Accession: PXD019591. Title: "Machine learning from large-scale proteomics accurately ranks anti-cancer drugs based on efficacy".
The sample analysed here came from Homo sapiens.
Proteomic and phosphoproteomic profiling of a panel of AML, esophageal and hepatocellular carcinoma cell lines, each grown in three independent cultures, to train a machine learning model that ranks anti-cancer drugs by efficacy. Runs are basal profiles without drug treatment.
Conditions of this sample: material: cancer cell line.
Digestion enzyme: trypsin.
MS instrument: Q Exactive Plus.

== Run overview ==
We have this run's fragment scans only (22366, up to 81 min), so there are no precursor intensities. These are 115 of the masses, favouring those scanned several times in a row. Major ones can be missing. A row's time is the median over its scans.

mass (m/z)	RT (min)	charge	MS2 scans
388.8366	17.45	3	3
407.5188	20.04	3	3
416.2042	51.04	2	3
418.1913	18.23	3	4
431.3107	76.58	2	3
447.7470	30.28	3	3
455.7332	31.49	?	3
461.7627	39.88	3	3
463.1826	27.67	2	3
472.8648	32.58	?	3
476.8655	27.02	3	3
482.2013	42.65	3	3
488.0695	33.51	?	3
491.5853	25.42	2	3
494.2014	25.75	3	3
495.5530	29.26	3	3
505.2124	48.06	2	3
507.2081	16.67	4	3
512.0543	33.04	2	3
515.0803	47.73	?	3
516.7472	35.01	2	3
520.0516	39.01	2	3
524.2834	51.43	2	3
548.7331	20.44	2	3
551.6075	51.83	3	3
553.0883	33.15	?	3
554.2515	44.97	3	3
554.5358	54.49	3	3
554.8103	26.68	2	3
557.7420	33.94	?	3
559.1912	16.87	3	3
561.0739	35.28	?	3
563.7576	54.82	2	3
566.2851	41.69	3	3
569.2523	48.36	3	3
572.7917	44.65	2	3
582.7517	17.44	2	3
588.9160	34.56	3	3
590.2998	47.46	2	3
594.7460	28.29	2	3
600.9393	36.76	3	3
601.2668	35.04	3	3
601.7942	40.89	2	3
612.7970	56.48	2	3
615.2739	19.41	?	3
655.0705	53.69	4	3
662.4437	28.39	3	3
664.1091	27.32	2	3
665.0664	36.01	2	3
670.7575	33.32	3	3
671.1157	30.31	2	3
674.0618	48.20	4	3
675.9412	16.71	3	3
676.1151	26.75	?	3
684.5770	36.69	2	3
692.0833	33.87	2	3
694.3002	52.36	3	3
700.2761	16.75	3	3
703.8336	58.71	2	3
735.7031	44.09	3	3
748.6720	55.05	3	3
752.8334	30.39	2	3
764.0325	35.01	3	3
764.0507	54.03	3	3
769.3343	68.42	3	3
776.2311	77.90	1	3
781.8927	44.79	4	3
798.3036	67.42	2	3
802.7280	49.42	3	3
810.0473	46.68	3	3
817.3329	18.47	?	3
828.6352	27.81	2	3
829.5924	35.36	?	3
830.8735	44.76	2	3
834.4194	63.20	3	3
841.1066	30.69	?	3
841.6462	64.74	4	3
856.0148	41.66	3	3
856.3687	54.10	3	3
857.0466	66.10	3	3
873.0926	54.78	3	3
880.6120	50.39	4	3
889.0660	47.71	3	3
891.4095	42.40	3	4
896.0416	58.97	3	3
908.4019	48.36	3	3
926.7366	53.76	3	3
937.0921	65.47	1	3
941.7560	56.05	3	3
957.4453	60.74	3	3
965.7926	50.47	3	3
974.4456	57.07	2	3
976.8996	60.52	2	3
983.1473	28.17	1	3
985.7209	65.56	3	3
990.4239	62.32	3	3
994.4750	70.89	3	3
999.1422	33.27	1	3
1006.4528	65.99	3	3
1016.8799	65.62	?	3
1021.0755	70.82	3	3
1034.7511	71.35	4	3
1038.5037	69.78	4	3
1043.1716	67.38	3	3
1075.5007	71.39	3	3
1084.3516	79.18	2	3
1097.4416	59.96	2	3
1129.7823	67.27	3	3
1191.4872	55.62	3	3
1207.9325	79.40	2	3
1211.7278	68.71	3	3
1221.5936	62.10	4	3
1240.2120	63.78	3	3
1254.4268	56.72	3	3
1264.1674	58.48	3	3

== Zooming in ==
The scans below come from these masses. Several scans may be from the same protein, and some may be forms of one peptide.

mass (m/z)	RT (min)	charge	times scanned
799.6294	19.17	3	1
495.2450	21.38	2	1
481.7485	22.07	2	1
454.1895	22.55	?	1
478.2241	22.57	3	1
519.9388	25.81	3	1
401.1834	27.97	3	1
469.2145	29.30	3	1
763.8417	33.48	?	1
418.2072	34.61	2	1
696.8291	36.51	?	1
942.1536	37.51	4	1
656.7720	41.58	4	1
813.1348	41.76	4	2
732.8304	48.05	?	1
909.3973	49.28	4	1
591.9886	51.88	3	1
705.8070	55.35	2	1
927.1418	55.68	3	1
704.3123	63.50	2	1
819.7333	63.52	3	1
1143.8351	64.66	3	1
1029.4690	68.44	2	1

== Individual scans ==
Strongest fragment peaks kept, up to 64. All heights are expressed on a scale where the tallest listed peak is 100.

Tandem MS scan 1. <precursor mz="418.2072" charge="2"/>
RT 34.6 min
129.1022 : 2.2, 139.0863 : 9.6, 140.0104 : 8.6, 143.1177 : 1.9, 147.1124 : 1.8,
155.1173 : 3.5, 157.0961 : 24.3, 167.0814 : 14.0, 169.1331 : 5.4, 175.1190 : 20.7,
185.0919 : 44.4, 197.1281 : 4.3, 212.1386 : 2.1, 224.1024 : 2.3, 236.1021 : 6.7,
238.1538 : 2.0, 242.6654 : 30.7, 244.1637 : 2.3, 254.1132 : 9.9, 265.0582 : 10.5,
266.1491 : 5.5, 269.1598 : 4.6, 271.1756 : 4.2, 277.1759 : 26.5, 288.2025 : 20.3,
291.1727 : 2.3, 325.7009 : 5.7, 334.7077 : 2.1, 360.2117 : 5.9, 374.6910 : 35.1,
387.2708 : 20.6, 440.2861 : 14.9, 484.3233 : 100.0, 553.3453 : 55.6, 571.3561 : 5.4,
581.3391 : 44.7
Top hit: SPS[+79.9663]PVLR
Conf.: 98%
Next best: n/a
From: Eukaryotic translation initiation factor 4 gamma 3 (EIF4G3, O43432)
Explained peaks:
157.0961,a2
167.0814,b2-H2O
169.1331,int PV-CO
175.1190,y1
185.0919,b2
197.1281,int PV
242.6654,y4^2
254.1132,b3-H3PO4
265.0582,int PS[+79.9663]
271.1756,y2-NH3
277.1759,y5-H3PO4^2
288.2025,y2
325.7009,y6-H3PO4^2
374.6910,y6^2
387.2708,y3
484.3233,y4
553.3453,y5-H3PO4

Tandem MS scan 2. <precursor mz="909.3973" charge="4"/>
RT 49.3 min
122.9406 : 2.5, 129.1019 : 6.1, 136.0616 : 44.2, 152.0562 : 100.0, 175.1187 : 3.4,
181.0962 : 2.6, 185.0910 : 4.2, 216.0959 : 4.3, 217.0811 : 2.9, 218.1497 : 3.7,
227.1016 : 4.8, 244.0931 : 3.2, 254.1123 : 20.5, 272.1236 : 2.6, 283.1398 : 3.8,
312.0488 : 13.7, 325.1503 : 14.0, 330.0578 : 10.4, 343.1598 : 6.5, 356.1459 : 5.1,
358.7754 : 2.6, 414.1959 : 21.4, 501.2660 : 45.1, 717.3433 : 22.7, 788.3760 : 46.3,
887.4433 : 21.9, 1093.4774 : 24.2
Top hit: ENENIHNQNPEELC[+57.0215]TS[+79.9663]PTLMTSQVASEPGEAK
Conf.: 35%
Next best: ENENIHNQNPEELC[+57.0215]TSPTLMTS[+79.9663]QVASEPGEAK (confidence 5%); ENENIHNQNPEELC[+57.0215]TSPTLMT[+79.9663]SQVASEPGEAK (confidence 5%); ENENIHNQNPEELC[+57.0215]T[+79.9663]SPTLMTSQVASEPGEAK (confidence 5%)
The site of the modification is ambiguous.
From: Bridging integrator 2 (BIN2, Q9UBW5), if the peptide is right
Explained peaks, assuming the first:
129.1019,y1-H2O
216.0959,a2
218.1497,y2
244.0931,b2
356.1459,int PEE
501.2660,y5
717.3433,y7
788.3760,y8
887.4433,y9
1093.4774,b9

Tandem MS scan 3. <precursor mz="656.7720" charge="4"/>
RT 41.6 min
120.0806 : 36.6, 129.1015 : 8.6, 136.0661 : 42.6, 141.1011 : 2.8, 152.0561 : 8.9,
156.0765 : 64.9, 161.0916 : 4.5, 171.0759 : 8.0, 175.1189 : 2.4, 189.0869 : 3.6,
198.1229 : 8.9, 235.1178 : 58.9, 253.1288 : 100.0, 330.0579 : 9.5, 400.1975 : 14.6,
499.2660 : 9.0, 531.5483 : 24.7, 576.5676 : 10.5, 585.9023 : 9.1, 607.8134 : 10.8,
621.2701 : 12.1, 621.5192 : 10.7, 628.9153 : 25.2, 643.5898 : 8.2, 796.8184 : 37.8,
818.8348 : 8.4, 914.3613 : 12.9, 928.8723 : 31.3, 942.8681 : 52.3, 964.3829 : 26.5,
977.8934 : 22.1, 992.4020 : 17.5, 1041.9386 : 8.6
Top hit: TS[+79.9663]VSRPC[+57.0215]SC[+57.0215]THEHDYEVVFPH
Conf.: 40%
Next best: T[+79.9663]SVSRPC[+57.0215]SC[+57.0215]THEHDYEVVFPH (confidence 15%); TSVS[+79.9663]RPC[+57.0215]SC[+57.0215]THEHDYEVVFPH (confidence 10%); TSVSRPC[+57.0215]S[+79.9663]C[+57.0215]THEHDYEVVFPH (confidence 10%)
The site of the modification is ambiguous.
From: Germinal center-associated signaling and motility-like protein (GCSAML, Q5JQS6), if the peptide is right
Explained peaks, assuming the first:
120.0806,immonium F
156.0765,y1
171.0759,b2-H3PO4
235.1178,y2-H2O
253.1288,y2
400.1975,y3
499.2660,y4
818.8348,b14-H3PO4^2

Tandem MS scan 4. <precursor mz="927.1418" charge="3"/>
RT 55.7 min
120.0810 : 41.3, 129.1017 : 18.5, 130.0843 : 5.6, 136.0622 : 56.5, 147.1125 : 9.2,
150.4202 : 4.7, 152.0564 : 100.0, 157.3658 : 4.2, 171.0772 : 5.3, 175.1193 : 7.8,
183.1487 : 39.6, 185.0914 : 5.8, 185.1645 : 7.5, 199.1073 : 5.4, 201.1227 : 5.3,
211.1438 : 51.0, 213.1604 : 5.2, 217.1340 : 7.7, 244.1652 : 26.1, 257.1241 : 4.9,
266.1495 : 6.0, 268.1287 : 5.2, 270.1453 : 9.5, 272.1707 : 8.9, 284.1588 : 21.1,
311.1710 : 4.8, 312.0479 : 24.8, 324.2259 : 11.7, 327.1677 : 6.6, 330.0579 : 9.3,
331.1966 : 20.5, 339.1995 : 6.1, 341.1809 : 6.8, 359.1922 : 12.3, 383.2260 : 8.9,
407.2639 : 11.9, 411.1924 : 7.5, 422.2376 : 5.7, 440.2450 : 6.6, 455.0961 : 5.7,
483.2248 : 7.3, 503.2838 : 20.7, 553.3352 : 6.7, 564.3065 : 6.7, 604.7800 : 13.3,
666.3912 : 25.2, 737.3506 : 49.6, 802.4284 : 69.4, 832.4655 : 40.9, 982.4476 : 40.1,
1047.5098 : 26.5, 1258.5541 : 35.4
Top hit: ISTVAVQSVNAGAPLITSTS[+79.9663]PTTATSPK
Conf.: 50%
Next best: ISTVAVQSVNAGAPLITS[+79.9663]TSPTTATSPK (confidence 20%); ISTVAVQSVNAGAPLIT[+79.9663]STSPTTATSPK (confidence 10%); ISTVAVQSVNAGAPLITST[+79.9663]SPTTATSPK (confidence 10%)
The site of the modification is ambiguous.
From: ETS-related transcription factor Elf-2 (ELF2, Q15723)
Explained peaks, assuming the first:
129.1017,y1-H2O
130.0843,y1-NH3
147.1125,y1
201.1227,b2
244.1652,y2
284.1588,b3-H2O
324.2259,int PLI
331.1966,y3
339.1995,int GAPL
359.1922,int STVA
383.2260,b4-H2O
503.2838,y5
553.3352,b6-H2O
802.4284,y8
1258.5541,y12

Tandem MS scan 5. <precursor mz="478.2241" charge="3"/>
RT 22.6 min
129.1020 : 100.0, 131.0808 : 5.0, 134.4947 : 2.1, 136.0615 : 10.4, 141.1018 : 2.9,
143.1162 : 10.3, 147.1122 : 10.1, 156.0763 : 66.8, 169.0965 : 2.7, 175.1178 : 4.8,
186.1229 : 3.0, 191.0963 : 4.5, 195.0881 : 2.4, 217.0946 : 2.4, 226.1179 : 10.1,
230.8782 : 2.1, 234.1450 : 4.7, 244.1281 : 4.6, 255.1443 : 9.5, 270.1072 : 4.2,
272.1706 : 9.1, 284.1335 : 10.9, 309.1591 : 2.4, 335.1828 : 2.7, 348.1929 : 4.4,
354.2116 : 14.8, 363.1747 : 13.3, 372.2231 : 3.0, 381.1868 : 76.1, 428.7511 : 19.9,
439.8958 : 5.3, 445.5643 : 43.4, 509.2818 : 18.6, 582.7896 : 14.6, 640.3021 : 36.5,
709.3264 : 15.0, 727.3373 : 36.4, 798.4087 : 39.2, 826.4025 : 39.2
Top hit: AVS[+79.9663]REDSVKPGAH
Conf.: 98%
Next best: n/a
From: Heterogeneous nuclear ribonucleoprotein A3 (HNRNPA3, P51991)
Explained peaks:
143.1162,a2
156.0763,y1
191.0963,y4^2
226.1179,int PGA
255.1443,y5^2
284.1335,y3
348.1929,y7^2
354.2116,int KPGA
363.1747,y4-H2O
381.1868,y4
445.5643,precursor-H3PO4^3
509.2818,y5
582.7896,y11-H3PO4^2
640.3021,b6-H3PO4
727.3373,b7-H3PO4
826.4025,b8-H3PO4

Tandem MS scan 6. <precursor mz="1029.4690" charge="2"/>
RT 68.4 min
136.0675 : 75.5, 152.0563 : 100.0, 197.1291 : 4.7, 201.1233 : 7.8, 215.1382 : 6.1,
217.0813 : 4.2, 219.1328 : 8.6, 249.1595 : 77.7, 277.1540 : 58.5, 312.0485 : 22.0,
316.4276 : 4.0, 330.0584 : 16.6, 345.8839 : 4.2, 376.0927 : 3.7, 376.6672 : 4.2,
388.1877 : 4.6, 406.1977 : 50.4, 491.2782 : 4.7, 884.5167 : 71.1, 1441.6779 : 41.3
Top hit: YIEIDS[+79.9663]DEEPRGELLSL
Conf.: 90%
Next best: n/a
From: Protein SDA1 homolog (SDAD1, Q9NVU7)
Explained peaks:
201.1233,y2-H2O
219.1328,y2
249.1595,a2
277.1540,b2
388.1877,b3-H2O
406.1977,b3
884.5167,y8
1441.6779,y13-H3PO4

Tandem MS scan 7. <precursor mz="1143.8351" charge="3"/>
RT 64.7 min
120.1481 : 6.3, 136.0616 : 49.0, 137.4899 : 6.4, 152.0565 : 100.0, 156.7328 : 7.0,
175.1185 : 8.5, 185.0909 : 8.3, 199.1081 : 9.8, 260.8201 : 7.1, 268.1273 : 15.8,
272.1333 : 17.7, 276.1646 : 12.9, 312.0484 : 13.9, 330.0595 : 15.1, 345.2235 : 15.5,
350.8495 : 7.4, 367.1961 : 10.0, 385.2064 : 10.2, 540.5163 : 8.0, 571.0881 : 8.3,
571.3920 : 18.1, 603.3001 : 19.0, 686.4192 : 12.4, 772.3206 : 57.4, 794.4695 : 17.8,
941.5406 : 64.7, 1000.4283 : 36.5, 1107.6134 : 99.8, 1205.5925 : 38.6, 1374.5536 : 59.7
Top hit: RDPSSNDIN[+0.9840]GGMEPT[+79.9663]PSTVSTPS[+79.9663]PSADLLGLR
Conf.: 90%
Next best: n/a
From: AP-2 complex subunit alpha-1 (AP2A1, O95782)
Explained peaks:
175.1185,y1
185.0909,int PS
199.1081,int TP
272.1333,b2
345.2235,y3
385.2064,int PSTV
571.3920,y5
603.3001,y11^2
686.4192,y6
772.3206,b7
941.5406,y9
1000.4283,b9
1107.6134,y11-H3PO4
1205.5925,y11
1374.5536,b13

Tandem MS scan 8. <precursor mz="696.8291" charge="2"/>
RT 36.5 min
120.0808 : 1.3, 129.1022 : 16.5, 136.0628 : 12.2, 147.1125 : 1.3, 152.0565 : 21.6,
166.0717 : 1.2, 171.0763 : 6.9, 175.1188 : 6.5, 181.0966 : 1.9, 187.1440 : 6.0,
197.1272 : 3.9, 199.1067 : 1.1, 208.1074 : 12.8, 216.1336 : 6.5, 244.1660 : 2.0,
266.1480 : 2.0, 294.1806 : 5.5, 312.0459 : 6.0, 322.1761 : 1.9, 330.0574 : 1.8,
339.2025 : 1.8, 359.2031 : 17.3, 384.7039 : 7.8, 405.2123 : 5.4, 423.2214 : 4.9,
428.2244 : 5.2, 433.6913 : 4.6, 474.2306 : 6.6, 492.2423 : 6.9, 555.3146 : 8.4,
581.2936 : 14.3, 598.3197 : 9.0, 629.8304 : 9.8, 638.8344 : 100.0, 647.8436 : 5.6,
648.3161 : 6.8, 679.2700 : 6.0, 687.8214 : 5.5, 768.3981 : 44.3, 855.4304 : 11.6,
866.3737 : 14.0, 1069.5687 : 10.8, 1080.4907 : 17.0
Top hit: QPLTSPGS[+79.9663]VSPSR
Conf.: 95%
Next best: n/a
From: Dematin (DMTN, Q08495)
Explained peaks:
175.1188,y1
208.1074,b2-H2O
322.1761,b3-NH3
339.2025,b3
359.2031,y3
384.7039,y8-H3PO4^2
423.2214,b4-NH3
428.2244,y4-H2O
433.6913,y8^2
647.8436,precursor-H3PO4^2
687.8214,precursor-H2O^2
768.3981,y8-H3PO4
855.4304,y9-H3PO4
866.3737,y8
1069.5687,y11-H3PO4

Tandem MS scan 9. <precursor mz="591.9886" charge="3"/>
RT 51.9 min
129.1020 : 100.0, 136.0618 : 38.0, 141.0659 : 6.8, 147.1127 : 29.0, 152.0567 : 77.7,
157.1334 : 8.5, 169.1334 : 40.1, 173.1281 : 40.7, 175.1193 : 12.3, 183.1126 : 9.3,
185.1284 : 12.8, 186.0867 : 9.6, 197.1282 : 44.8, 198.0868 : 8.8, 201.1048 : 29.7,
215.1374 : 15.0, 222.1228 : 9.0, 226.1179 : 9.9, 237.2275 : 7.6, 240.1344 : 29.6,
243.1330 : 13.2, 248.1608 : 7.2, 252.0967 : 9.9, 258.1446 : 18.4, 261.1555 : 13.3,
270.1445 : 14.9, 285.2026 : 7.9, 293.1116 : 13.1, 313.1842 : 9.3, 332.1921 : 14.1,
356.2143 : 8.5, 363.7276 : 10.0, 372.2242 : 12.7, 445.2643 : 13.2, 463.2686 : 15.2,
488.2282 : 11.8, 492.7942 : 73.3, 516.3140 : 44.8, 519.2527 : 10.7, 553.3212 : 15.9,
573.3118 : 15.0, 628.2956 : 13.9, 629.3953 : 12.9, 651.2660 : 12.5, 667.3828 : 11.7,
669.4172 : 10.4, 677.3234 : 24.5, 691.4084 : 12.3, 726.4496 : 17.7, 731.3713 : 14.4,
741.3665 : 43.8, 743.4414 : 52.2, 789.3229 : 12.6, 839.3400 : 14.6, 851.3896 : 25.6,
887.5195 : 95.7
Top hit: KEPVVGGTLS[+79.9663]PLALANK
Conf.: 65%
Next best: KEPVVGGT[+79.9663]LSPLALANK (confidence 35%)
The site of the modification is ambiguous.
From: Period circadian protein homolog 1 (PER1, O15534)
Explained peaks, assuming the first:
129.1020,y1-H2O
147.1127,y1
240.1344,b2-H2O
258.1446,b2
261.1555,y2
332.1921,y3
363.7276,y7^2
516.3140,y5
629.3953,y6
667.3828,b7
726.4496,y7

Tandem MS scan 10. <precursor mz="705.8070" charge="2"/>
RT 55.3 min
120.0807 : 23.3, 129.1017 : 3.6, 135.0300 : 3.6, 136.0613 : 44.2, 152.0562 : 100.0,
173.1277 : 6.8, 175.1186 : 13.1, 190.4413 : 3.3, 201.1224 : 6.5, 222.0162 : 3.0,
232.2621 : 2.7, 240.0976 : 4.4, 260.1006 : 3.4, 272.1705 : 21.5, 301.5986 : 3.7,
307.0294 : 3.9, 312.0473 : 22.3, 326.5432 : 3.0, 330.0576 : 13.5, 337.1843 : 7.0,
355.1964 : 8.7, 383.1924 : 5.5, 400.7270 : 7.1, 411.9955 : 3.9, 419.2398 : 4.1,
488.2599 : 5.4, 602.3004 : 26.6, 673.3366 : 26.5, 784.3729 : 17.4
Top hit: [-17.0265]-QASLEQANS[+79.9663]FPR
Conf.: 99%
Next best: n/a
From: Myc target protein 1 (MYCT1, Q8N699)
Explained peaks:
120.0807,immonium F
175.1186,y1
272.1705,y2
355.1964,a4
383.1924,b4
419.2398,y3
488.2599,y4-H3PO4
602.3004,y5-H3PO4
673.3366,y6-H3PO4

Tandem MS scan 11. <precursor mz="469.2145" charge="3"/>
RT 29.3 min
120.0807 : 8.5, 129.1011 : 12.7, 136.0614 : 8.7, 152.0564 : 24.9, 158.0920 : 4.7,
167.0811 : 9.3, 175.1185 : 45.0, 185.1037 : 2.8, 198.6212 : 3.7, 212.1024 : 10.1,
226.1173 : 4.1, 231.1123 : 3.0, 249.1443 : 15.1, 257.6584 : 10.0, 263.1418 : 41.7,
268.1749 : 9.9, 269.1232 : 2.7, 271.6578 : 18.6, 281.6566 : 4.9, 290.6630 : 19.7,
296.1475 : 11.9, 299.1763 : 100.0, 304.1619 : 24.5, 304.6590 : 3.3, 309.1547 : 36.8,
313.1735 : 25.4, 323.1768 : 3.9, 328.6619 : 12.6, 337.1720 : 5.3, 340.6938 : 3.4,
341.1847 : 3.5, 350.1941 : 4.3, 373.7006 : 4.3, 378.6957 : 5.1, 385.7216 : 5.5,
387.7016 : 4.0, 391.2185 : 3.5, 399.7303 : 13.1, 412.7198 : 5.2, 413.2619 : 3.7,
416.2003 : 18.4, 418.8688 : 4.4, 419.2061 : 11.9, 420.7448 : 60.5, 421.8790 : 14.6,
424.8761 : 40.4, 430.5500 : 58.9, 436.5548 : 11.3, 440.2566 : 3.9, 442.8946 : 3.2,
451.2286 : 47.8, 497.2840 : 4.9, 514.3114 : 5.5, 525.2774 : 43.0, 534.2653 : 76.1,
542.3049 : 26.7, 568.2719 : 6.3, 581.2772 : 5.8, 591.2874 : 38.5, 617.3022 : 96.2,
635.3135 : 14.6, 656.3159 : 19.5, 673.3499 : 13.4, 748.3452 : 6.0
Top hit: KRQEMTT[+79.9663]FER
Conf.: 90%
Next best: KRQEMT[+79.9663]TFER (confidence 5%)
The site of the modification is ambiguous.
From: Germinal center-associated signaling and motility-like protein (GCSAML, Q5JQS6)
Explained peaks, assuming the first:
120.0807,immonium F
158.0920,y1-NH3
175.1185,y1
198.6212,b3-NH3^2
226.1173,y3^2
263.1418,b4-NH3^2
268.1749,b2-NH3
271.6578,b4^2
304.1619,y2
328.6619,b5-NH3^2
337.1720,b5^2
378.6957,b6-H2O^2
387.7016,b6^2
413.2619,b3
436.5548,precursor-H3PO4^3
451.2286,y3
514.3114,a4
525.2774,b4-NH3
534.2653,y4-H3PO4
542.3049,b4
635.3135,y5-H3PO4
656.3159,b5-NH3
673.3499,b5

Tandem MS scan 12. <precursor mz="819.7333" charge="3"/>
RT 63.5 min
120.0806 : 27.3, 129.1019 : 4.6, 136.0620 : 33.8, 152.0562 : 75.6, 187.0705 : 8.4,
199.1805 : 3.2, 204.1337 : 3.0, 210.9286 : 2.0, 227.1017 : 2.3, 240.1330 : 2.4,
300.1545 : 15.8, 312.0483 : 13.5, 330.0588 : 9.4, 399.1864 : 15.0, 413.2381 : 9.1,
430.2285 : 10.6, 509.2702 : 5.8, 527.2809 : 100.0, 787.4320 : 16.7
Top hit: GEILLEEEKS[+79.9663]TDFVFIPPEGK
Conf.: 55%
Next best: GEILLEEEKST[+79.9663]DFVFIPPEGK (confidence 35%)
The site of the modification is ambiguous.
From: Telomere-associated protein RIF1 (RIF1, Q5UIP0)
Explained peaks, assuming the first:
120.0806,immonium F
129.1019,y1-H2O
187.0705,b2
204.1337,y2
227.1017,int PE
300.1545,b3
413.2381,b4
430.2285,y4
509.2702,y5-H2O
527.2809,y5
787.4320,y7

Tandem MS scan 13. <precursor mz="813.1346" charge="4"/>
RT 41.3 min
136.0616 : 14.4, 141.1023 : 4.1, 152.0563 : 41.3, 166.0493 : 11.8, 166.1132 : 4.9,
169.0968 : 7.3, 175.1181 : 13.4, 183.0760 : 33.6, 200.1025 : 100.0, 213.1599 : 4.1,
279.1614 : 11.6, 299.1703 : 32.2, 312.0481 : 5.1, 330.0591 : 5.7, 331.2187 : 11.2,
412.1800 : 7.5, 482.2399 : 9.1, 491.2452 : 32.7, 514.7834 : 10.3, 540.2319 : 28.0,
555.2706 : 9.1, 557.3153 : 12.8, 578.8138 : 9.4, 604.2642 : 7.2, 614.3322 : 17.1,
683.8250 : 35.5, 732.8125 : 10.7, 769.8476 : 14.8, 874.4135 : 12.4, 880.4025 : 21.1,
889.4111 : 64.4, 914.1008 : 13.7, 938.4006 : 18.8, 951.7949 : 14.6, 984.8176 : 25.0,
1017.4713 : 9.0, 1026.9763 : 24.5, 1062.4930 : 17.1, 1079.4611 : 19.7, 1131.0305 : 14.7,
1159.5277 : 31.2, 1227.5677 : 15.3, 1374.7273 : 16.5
Top hit: unknown

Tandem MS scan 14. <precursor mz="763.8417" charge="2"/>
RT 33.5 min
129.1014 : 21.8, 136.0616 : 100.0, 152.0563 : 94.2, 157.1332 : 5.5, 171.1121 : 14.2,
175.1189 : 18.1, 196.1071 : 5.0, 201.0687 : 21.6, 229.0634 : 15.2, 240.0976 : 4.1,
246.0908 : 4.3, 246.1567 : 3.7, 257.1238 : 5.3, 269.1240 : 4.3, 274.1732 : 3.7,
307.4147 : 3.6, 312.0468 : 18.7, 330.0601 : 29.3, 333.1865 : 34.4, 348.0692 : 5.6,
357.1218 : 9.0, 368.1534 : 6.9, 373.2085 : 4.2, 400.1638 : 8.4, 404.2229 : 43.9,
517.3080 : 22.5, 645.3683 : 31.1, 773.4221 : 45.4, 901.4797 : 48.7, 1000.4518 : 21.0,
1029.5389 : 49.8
Top hit: AS[+79.9663]MQQQQQLASAR
Conf.: 99%
Next best: n/a
From: Chromatin target of PRMT1 protein (CHTOP, Q9Y3Y2)
Explained peaks:
175.1189,y1
246.1567,y2
257.1238,int QQ
333.1865,y3
400.1638,b4-H3PO4
404.2229,y4
517.3080,y5
645.3683,y6
773.4221,y7
901.4797,y8
1029.5389,y9

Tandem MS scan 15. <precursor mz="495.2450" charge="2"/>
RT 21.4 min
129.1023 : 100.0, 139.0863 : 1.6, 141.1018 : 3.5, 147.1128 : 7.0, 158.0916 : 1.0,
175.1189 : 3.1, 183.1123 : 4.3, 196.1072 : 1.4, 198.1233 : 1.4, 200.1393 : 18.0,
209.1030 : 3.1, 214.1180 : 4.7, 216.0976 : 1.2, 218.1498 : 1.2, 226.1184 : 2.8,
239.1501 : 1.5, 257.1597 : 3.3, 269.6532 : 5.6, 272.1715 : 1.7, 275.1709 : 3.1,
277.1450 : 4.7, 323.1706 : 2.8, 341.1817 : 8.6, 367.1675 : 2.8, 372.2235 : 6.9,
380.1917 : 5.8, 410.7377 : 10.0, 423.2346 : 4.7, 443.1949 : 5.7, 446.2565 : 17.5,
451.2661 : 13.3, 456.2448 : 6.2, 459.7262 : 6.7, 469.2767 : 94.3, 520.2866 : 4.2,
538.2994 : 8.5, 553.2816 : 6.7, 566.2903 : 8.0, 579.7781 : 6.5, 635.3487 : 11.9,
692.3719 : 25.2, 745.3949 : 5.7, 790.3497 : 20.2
Top hit: AKGPS[+79.9663]PPGAK
Conf.: 99%
Next best: n/a
From: ATPase WRNIP1 (WRNIP1, Q96S55)
Explained peaks:
129.1023,y1-H2O
147.1128,y1
183.1123,b2-NH3
200.1393,b2
218.1498,y2
226.1184,int PGA
239.1501,b3-H2O
257.1597,b3
269.6532,y6-H3PO4^2
275.1709,y3
323.1706,int PPGA
367.1675,y7^2
372.2235,y4
410.7377,y9-H3PO4^2
423.2346,b5-H3PO4
446.2565,precursor-H3PO4^2
459.7262,y9^2
469.2767,y5
520.2866,b6-H3PO4
538.2994,y6-H3PO4
635.3487,y7-H3PO4
692.3719,y8-H3PO4
745.3949,b9-H3PO4
790.3497,y8

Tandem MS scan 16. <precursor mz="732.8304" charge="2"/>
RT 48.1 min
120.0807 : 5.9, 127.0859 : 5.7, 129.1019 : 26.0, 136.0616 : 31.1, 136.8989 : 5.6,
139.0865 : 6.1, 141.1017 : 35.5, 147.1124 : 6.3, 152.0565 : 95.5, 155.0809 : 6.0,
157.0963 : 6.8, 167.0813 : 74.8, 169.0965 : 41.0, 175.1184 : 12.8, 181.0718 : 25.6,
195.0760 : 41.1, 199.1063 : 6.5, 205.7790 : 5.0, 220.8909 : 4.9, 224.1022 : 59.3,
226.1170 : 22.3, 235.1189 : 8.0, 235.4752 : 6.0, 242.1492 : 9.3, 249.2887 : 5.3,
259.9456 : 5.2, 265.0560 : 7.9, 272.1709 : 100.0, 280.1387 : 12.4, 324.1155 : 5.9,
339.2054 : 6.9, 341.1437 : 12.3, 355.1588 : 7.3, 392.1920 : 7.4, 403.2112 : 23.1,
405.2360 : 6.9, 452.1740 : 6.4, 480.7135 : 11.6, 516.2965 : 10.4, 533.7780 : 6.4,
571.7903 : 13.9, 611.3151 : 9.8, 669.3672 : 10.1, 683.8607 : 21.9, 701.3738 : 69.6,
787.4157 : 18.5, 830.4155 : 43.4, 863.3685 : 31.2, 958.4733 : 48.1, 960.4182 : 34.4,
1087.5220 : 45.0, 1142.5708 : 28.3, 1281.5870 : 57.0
Top hit: LS[+79.9663]PEQEGQLMPR
Conf.: 99%
Next best: n/a
From: Integrator complex subunit 1 (INTS1, Q8N201)
Explained peaks:
175.1184,y1
272.1709,y2
355.1588,int PEQ
403.2112,y3
516.2965,y4
701.3738,y6
830.4155,y7
958.4733,y8
1087.5220,y9

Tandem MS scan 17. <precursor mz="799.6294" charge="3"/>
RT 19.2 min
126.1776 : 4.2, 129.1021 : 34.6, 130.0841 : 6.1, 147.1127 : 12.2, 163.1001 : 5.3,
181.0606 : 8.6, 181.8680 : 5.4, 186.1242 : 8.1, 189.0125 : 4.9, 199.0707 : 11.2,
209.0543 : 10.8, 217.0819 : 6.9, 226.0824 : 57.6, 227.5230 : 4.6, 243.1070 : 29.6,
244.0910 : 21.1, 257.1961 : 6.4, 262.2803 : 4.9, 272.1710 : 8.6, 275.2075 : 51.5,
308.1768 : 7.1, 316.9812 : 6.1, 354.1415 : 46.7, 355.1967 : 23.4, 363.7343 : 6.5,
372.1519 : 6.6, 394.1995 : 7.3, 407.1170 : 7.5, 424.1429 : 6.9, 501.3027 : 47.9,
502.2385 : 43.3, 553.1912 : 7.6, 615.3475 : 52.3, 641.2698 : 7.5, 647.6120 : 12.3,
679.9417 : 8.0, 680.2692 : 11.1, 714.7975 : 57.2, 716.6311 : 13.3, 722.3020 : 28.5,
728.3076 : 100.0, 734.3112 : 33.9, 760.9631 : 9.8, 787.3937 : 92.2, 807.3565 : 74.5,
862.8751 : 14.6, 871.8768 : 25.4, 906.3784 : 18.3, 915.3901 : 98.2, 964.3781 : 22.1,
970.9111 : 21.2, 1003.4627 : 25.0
Top hit: ENQSEGKGS[+79.9663]DS[+79.9663]DSEGDNPEKK
Conf.: 45%
Next best: ENQS[+79.9663]EGKGS[+79.9663]DSDSEGDNPEKK (confidence 25%); ENQS[+79.9663]EGKGSDS[+79.9663]DSEGDNPEKK (confidence 20%)
The site of the modification is ambiguous.
From: Vacuolar protein sorting-associated protein 4A (VPS4A, Q9UN37)
Explained peaks, assuming the first:
129.1021,y1-H2O
130.0841,y1-NH3
147.1127,y1
186.1242,int GK
199.0707,int SE-H2O
217.0819,int SE
226.0824,b2-H2O
243.1070,int NQ
244.0910,b2
257.1961,y2-H2O
275.2075,y2
308.1768,y5^2
354.1415,b3-H2O
355.1967,int PEK
372.1519,b3
394.1995,y7^2
501.3027,y4
502.2385,y9^2
615.3475,y5
787.3937,y7
964.3781,y18-H3PO4^2
1003.4627,y9

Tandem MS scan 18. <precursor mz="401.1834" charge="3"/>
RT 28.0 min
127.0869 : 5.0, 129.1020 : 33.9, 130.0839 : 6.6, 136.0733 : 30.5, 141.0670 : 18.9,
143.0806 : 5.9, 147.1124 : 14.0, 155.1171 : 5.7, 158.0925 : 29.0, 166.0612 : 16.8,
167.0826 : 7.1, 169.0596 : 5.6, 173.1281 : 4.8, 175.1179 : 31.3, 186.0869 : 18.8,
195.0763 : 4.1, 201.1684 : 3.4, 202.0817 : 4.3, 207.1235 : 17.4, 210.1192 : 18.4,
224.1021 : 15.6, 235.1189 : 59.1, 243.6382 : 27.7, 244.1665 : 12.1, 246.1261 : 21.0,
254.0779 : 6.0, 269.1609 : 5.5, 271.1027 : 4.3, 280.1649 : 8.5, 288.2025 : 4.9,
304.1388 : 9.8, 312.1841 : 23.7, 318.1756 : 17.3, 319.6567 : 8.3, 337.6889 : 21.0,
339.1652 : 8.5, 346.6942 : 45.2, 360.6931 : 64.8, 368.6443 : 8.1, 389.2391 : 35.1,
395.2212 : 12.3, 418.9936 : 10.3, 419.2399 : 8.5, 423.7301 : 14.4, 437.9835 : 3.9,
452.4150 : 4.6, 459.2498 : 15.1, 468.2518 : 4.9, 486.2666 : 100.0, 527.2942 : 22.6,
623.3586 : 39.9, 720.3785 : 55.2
Top hit: SNS[+79.9663]LPHPAGGGK
Conf.: 75%
Next best: S[+79.9663]NSLPHPAGGGK (confidence 25%)
The site of the modification is ambiguous.
From: Dystrophia myotonica WD repeat-containing protein (DMWD, Q09019)
Explained peaks, assuming the first:
129.1020,y1-H2O
130.0839,y1-NH3
147.1124,y1
186.0869,int AGG
202.0817,b2
243.6382,y6^2
271.1027,b3-H3PO4
318.1756,y4
360.6931,y8^2
486.2666,y6
720.3785,y8

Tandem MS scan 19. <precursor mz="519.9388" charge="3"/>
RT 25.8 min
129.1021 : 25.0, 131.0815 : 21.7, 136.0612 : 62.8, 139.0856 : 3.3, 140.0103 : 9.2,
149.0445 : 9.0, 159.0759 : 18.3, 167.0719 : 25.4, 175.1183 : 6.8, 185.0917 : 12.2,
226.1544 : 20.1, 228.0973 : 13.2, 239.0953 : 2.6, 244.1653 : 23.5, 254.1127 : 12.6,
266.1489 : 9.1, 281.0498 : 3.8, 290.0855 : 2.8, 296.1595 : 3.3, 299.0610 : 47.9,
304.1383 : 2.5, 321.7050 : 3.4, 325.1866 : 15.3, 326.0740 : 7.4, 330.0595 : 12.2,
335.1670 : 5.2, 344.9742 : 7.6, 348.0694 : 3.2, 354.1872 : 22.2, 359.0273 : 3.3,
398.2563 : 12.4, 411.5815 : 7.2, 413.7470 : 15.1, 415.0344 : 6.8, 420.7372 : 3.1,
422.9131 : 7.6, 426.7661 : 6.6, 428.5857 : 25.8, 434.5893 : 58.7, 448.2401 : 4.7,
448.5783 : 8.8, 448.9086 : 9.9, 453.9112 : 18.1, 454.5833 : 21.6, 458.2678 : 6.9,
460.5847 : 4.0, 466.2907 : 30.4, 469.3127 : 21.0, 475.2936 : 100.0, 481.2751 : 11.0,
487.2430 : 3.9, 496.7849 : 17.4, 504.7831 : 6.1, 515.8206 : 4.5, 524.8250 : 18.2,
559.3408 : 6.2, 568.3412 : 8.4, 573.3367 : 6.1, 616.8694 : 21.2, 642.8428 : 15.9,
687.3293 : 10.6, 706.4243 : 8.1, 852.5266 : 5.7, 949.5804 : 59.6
Top hit: SAS[+79.9663]PSVPGPTKPKPK
Conf.: 95%
Next best: S[+79.9663]ASPSVPGPTKPKPK (confidence 5%)
The site of the modification is ambiguous.
From: Histone-lysine N-methyltransferase 2A (KMT2A, Q03164)
Explained peaks, assuming the first:
129.1021,y1-H2O
131.0815,a2
159.0759,b2
226.1544,y2-H2O
228.0973,b3-H3PO4
244.1653,y2
326.0740,b3
398.2563,y7^2
411.5815,y12^3
426.7661,y8^2
466.2907,y9-H2O^2
469.3127,y4
475.2936,y9^2
481.2751,int PGPTK
515.8206,y10-H2O^2
524.8250,y10^2
559.3408,y11-H2O^2
568.3412,y11^2
616.8694,y12^2
852.5266,y8
949.5804,y9

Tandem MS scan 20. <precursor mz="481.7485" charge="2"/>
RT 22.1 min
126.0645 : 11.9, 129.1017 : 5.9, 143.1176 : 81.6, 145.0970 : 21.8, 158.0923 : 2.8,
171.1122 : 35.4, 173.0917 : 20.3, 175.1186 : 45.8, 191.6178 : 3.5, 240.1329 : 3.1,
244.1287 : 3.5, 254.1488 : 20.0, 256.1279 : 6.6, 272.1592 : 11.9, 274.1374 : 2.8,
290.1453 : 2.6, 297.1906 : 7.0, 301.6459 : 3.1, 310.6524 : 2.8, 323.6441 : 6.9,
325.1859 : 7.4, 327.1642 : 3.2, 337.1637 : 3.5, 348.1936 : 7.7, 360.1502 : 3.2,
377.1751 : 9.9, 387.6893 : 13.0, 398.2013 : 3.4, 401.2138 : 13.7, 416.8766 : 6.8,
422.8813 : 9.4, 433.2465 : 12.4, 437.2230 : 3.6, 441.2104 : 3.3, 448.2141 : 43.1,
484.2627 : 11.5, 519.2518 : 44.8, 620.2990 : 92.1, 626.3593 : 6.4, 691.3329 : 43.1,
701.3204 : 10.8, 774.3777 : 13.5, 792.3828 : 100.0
Top hit: AVTATAASDR
Conf.: 99%
Next best: n/a
From: Hepatoma-derived growth factor-related protein 2 (HDGFL2, Q7Z4V5)
Explained peaks:
143.1176,a2
145.0970,int TA-CO
158.0923,y1-NH3
171.1122,b2
173.0917,int TA
175.1186,y1
244.1287,int ATA
254.1488,b3-H2O
256.1279,int TAT-H2O
272.1592,b3
274.1374,int TAT
290.1453,y2
301.6459,y6-H2O^2
310.6524,y6^2
325.1859,b4-H2O
337.1637,y7-H2O^2
360.1502,y3-NH3
377.1751,y3
387.6893,y8-H2O^2
437.2230,y9-H2O^2
448.2141,y4
519.2518,y5
620.2990,y6
691.3329,y7
774.3777,y8-H2O
792.3828,y8

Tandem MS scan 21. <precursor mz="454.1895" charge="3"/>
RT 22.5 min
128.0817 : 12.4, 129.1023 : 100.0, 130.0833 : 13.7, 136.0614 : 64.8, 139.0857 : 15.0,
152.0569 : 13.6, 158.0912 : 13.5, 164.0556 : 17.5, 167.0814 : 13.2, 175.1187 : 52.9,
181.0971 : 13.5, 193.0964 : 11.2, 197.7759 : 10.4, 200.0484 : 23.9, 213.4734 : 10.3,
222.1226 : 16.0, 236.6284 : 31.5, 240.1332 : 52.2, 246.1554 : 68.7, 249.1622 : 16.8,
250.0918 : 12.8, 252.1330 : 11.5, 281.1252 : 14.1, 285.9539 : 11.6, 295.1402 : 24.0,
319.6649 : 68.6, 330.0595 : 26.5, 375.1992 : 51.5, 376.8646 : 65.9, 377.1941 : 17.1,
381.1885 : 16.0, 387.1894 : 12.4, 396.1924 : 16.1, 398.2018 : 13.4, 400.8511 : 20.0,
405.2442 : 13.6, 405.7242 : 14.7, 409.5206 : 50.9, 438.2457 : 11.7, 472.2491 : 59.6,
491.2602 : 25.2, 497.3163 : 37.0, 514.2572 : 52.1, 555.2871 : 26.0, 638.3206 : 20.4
Top hit: EKT[+79.9663]PATT[+79.9663]PEAR
Conf.: 60%
Next best: EKTPAT[+79.9663]T[+79.9663]PEAR (confidence 30%); EKT[+79.9663]PAT[+79.9663]TPEAR (confidence 5%)
The site of the modification is ambiguous.
From: THO complex subunit 2 (THOC2, Q8NI27)
Explained peaks, assuming the first:
158.0912,y1-NH3
175.1187,y1
236.6284,y4^2
240.1332,b2-H2O
246.1554,y2
375.1992,y3
472.2491,y4
555.2871,y5-H3PO4

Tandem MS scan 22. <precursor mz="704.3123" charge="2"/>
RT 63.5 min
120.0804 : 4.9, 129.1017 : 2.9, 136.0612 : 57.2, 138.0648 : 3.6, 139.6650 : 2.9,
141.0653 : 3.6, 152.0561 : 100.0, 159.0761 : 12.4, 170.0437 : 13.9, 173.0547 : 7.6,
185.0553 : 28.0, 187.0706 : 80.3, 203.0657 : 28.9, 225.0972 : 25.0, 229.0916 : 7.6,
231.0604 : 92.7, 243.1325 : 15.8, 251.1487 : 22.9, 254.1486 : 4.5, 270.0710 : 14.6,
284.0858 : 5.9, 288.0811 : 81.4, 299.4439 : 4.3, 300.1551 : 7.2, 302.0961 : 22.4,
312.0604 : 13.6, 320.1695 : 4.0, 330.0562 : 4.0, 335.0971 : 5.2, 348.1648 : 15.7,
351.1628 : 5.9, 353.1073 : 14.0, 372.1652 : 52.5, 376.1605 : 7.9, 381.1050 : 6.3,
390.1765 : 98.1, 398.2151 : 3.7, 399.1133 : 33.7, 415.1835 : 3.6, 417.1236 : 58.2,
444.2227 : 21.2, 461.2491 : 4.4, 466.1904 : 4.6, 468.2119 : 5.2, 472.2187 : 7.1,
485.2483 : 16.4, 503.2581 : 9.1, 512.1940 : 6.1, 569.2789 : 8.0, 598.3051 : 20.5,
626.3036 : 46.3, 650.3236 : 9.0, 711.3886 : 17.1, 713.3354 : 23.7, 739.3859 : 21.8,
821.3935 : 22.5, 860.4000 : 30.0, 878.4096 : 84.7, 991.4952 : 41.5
Top hit: DDGELGGNFLHSF
Conf.: 99%
Next best: n/a
From: Single-stranded DNA-binding protein 3 (SSBP3, Q9BWW4)
Explained peaks:
120.0804,immonium F
159.0761,int GE-CO
173.0547,int DG
187.0706,int GE
203.0657,a2
225.0972,int HS
229.0916,int GGN
231.0604,b2
243.1325,int EL
251.1487,int LH
270.0710,b3-H2O
284.0858,int DGE-H2O
288.0811,b3
300.1551,int GEL
302.0961,int DGE
372.1652,y3-H2O
376.1605,int GGNF
390.1765,y3
398.2151,int FLH
399.1133,b4-H2O
415.1835,int DGEL
417.1236,b4
485.2483,y4-H2O
503.2581,y4
512.1940,b5-H2O
650.3236,y5
821.3935,y7
860.4000,y8-H2O
878.4096,y8
991.4952,y9

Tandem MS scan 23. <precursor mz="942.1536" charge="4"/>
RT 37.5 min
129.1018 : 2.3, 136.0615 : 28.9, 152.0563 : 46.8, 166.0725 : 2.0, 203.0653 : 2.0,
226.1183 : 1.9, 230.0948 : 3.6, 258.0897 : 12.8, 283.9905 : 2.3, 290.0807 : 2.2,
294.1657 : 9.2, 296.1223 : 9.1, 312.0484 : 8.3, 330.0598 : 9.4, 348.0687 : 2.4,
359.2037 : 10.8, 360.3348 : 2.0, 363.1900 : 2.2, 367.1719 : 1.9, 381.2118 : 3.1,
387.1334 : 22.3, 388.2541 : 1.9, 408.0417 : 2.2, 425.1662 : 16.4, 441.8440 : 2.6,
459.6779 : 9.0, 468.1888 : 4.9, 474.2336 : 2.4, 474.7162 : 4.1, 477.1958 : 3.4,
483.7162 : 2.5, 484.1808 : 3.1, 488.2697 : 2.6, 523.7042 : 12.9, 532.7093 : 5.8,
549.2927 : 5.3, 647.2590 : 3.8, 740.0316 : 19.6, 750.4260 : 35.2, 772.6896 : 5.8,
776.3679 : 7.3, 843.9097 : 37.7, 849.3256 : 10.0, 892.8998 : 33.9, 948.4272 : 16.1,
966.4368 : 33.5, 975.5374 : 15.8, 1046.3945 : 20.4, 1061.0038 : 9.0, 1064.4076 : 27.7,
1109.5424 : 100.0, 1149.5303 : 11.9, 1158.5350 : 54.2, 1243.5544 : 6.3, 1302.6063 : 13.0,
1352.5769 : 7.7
Top hit: RHS[+79.9663]SVSDSQPC[+57.0215]EPPSVGTEYSQGAS[+79.9663]PQPQHQLK
Conf.: 45%
Next best: RHSS[+79.9663]VSDSQPC[+57.0215]EPPSVGTEYSQGAS[+79.9663]PQPQHQLK (confidence 25%); RHS[+79.9663]SVSDSQPC[+57.0215]EPPSVGTEYS[+79.9663]QGASPQPQHQLK (confidence 5%)
The site of the modification is ambiguous.
From: Homeobox protein cut-like 1 (CUX1, P39880), if the peptide is right
Explained peaks, assuming the first:
129.1018,y1-H2O
203.0653,int SD
226.1183,int QP
230.0948,int PC[+57.0215]-CO
258.0897,int PC[+57.0215]
290.0807,int C[+57.0215]E
294.1657,b2
363.1900,b3-H3PO4
381.2118,int PPSV
387.1334,int PC[+57.0215]E
388.2541,y3
425.1662,b7^2
459.6779,b8-H2O^2
483.7162,b9-H3PO4^2
484.1808,b12^3
488.2697,y8^2
523.7042,b9-H2O^2
532.7093,b9^2
549.2927,b5-H3PO4
647.2590,b5
750.4260,y6
772.6896,y21^3
849.3256,b7
966.4368,b9-H3PO4
975.5374,y8
1046.3945,b9-H2O
1061.0038,y20-H3PO4^2
1064.4076,b9
1109.5424,y21-H3PO4^2
1149.5303,y21-H2O^2
1158.5350,y21^2
1302.6063,y24-H3PO4^2
1352.5769,b12-H3PO4

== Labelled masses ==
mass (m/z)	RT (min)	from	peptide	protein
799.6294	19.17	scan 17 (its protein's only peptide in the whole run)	ENQSEGKGS[+79.9663]DS[+79.9663]DSEGDNPEKK (site uncertain)	VPS4A (rests on one peptide)
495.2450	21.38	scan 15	AKGPS[+79.9663]PPGAK	WRNIP1
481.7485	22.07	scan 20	AVTATAASDR	HDGFL2
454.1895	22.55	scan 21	EKT[+79.9663]PATT[+79.9663]PEAR (site uncertain)	THOC2
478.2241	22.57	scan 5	AVS[+79.9663]REDSVKPGAH	HNRNPA3
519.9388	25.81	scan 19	SAS[+79.9663]PSVPGPTKPKPK (site uncertain)	KMT2A
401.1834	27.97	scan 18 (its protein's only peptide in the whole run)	SNS[+79.9663]LPHPAGGGK (site uncertain)	DMWD (rests on one peptide)
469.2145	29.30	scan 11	KRQEMTT[+79.9663]FER (site uncertain)	GCSAML
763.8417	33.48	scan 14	AS[+79.9663]MQQQQQLASAR	CHTOP
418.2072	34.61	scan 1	SPS[+79.9663]PVLR	EIF4G3
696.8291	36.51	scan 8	QPLTSPGS[+79.9663]VSPSR	DMTN
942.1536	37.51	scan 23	RHS[+79.9663]SVSDSQPC[+57.0215]EPPSVGTEYSQGAS[+79.9663]PQPQHQLK (only a guess)	CUX1, if the peptide is right
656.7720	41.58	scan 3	TS[+79.9663]VSRPC[+57.0215]SC[+57.0215]THEHDYEVVFPH (only a guess)	GCSAML, if the peptide is right
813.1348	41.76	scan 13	unlabelled	-
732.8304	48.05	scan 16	LS[+79.9663]PEQEGQLMPR	INTS1
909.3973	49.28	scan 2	ENENIHNQNPEELC[+57.0215]TS[+79.9663]PTLMTSQVASEPGEAK (only a guess)	BIN2, if the peptide is right
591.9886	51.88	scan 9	KEPVVGGTLS[+79.9663]PLALANK (site uncertain)	PER1
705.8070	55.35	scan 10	[-17.0265]-QASLEQANS[+79.9663]FPR	MYCT1
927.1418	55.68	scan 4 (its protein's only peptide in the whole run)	ISTVAVQSVNAGAPLITSTS[+79.9663]PTTATSPK (site uncertain)	ELF2 (rests on one peptide)
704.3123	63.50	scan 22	DDGELGGNFLHSF	SSBP3
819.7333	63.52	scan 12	GEILLEEEKS[+79.9663]TDFVFIPPEGK (site uncertain)	RIF1
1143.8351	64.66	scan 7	RDPSSNDIN[+0.9840]GGMEPT[+79.9663]PSTVSTPS[+79.9663]PSADLLGLR	AP2A1
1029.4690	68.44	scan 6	YIEIDS[+79.9663]DEEPRGELLSL	SDAD1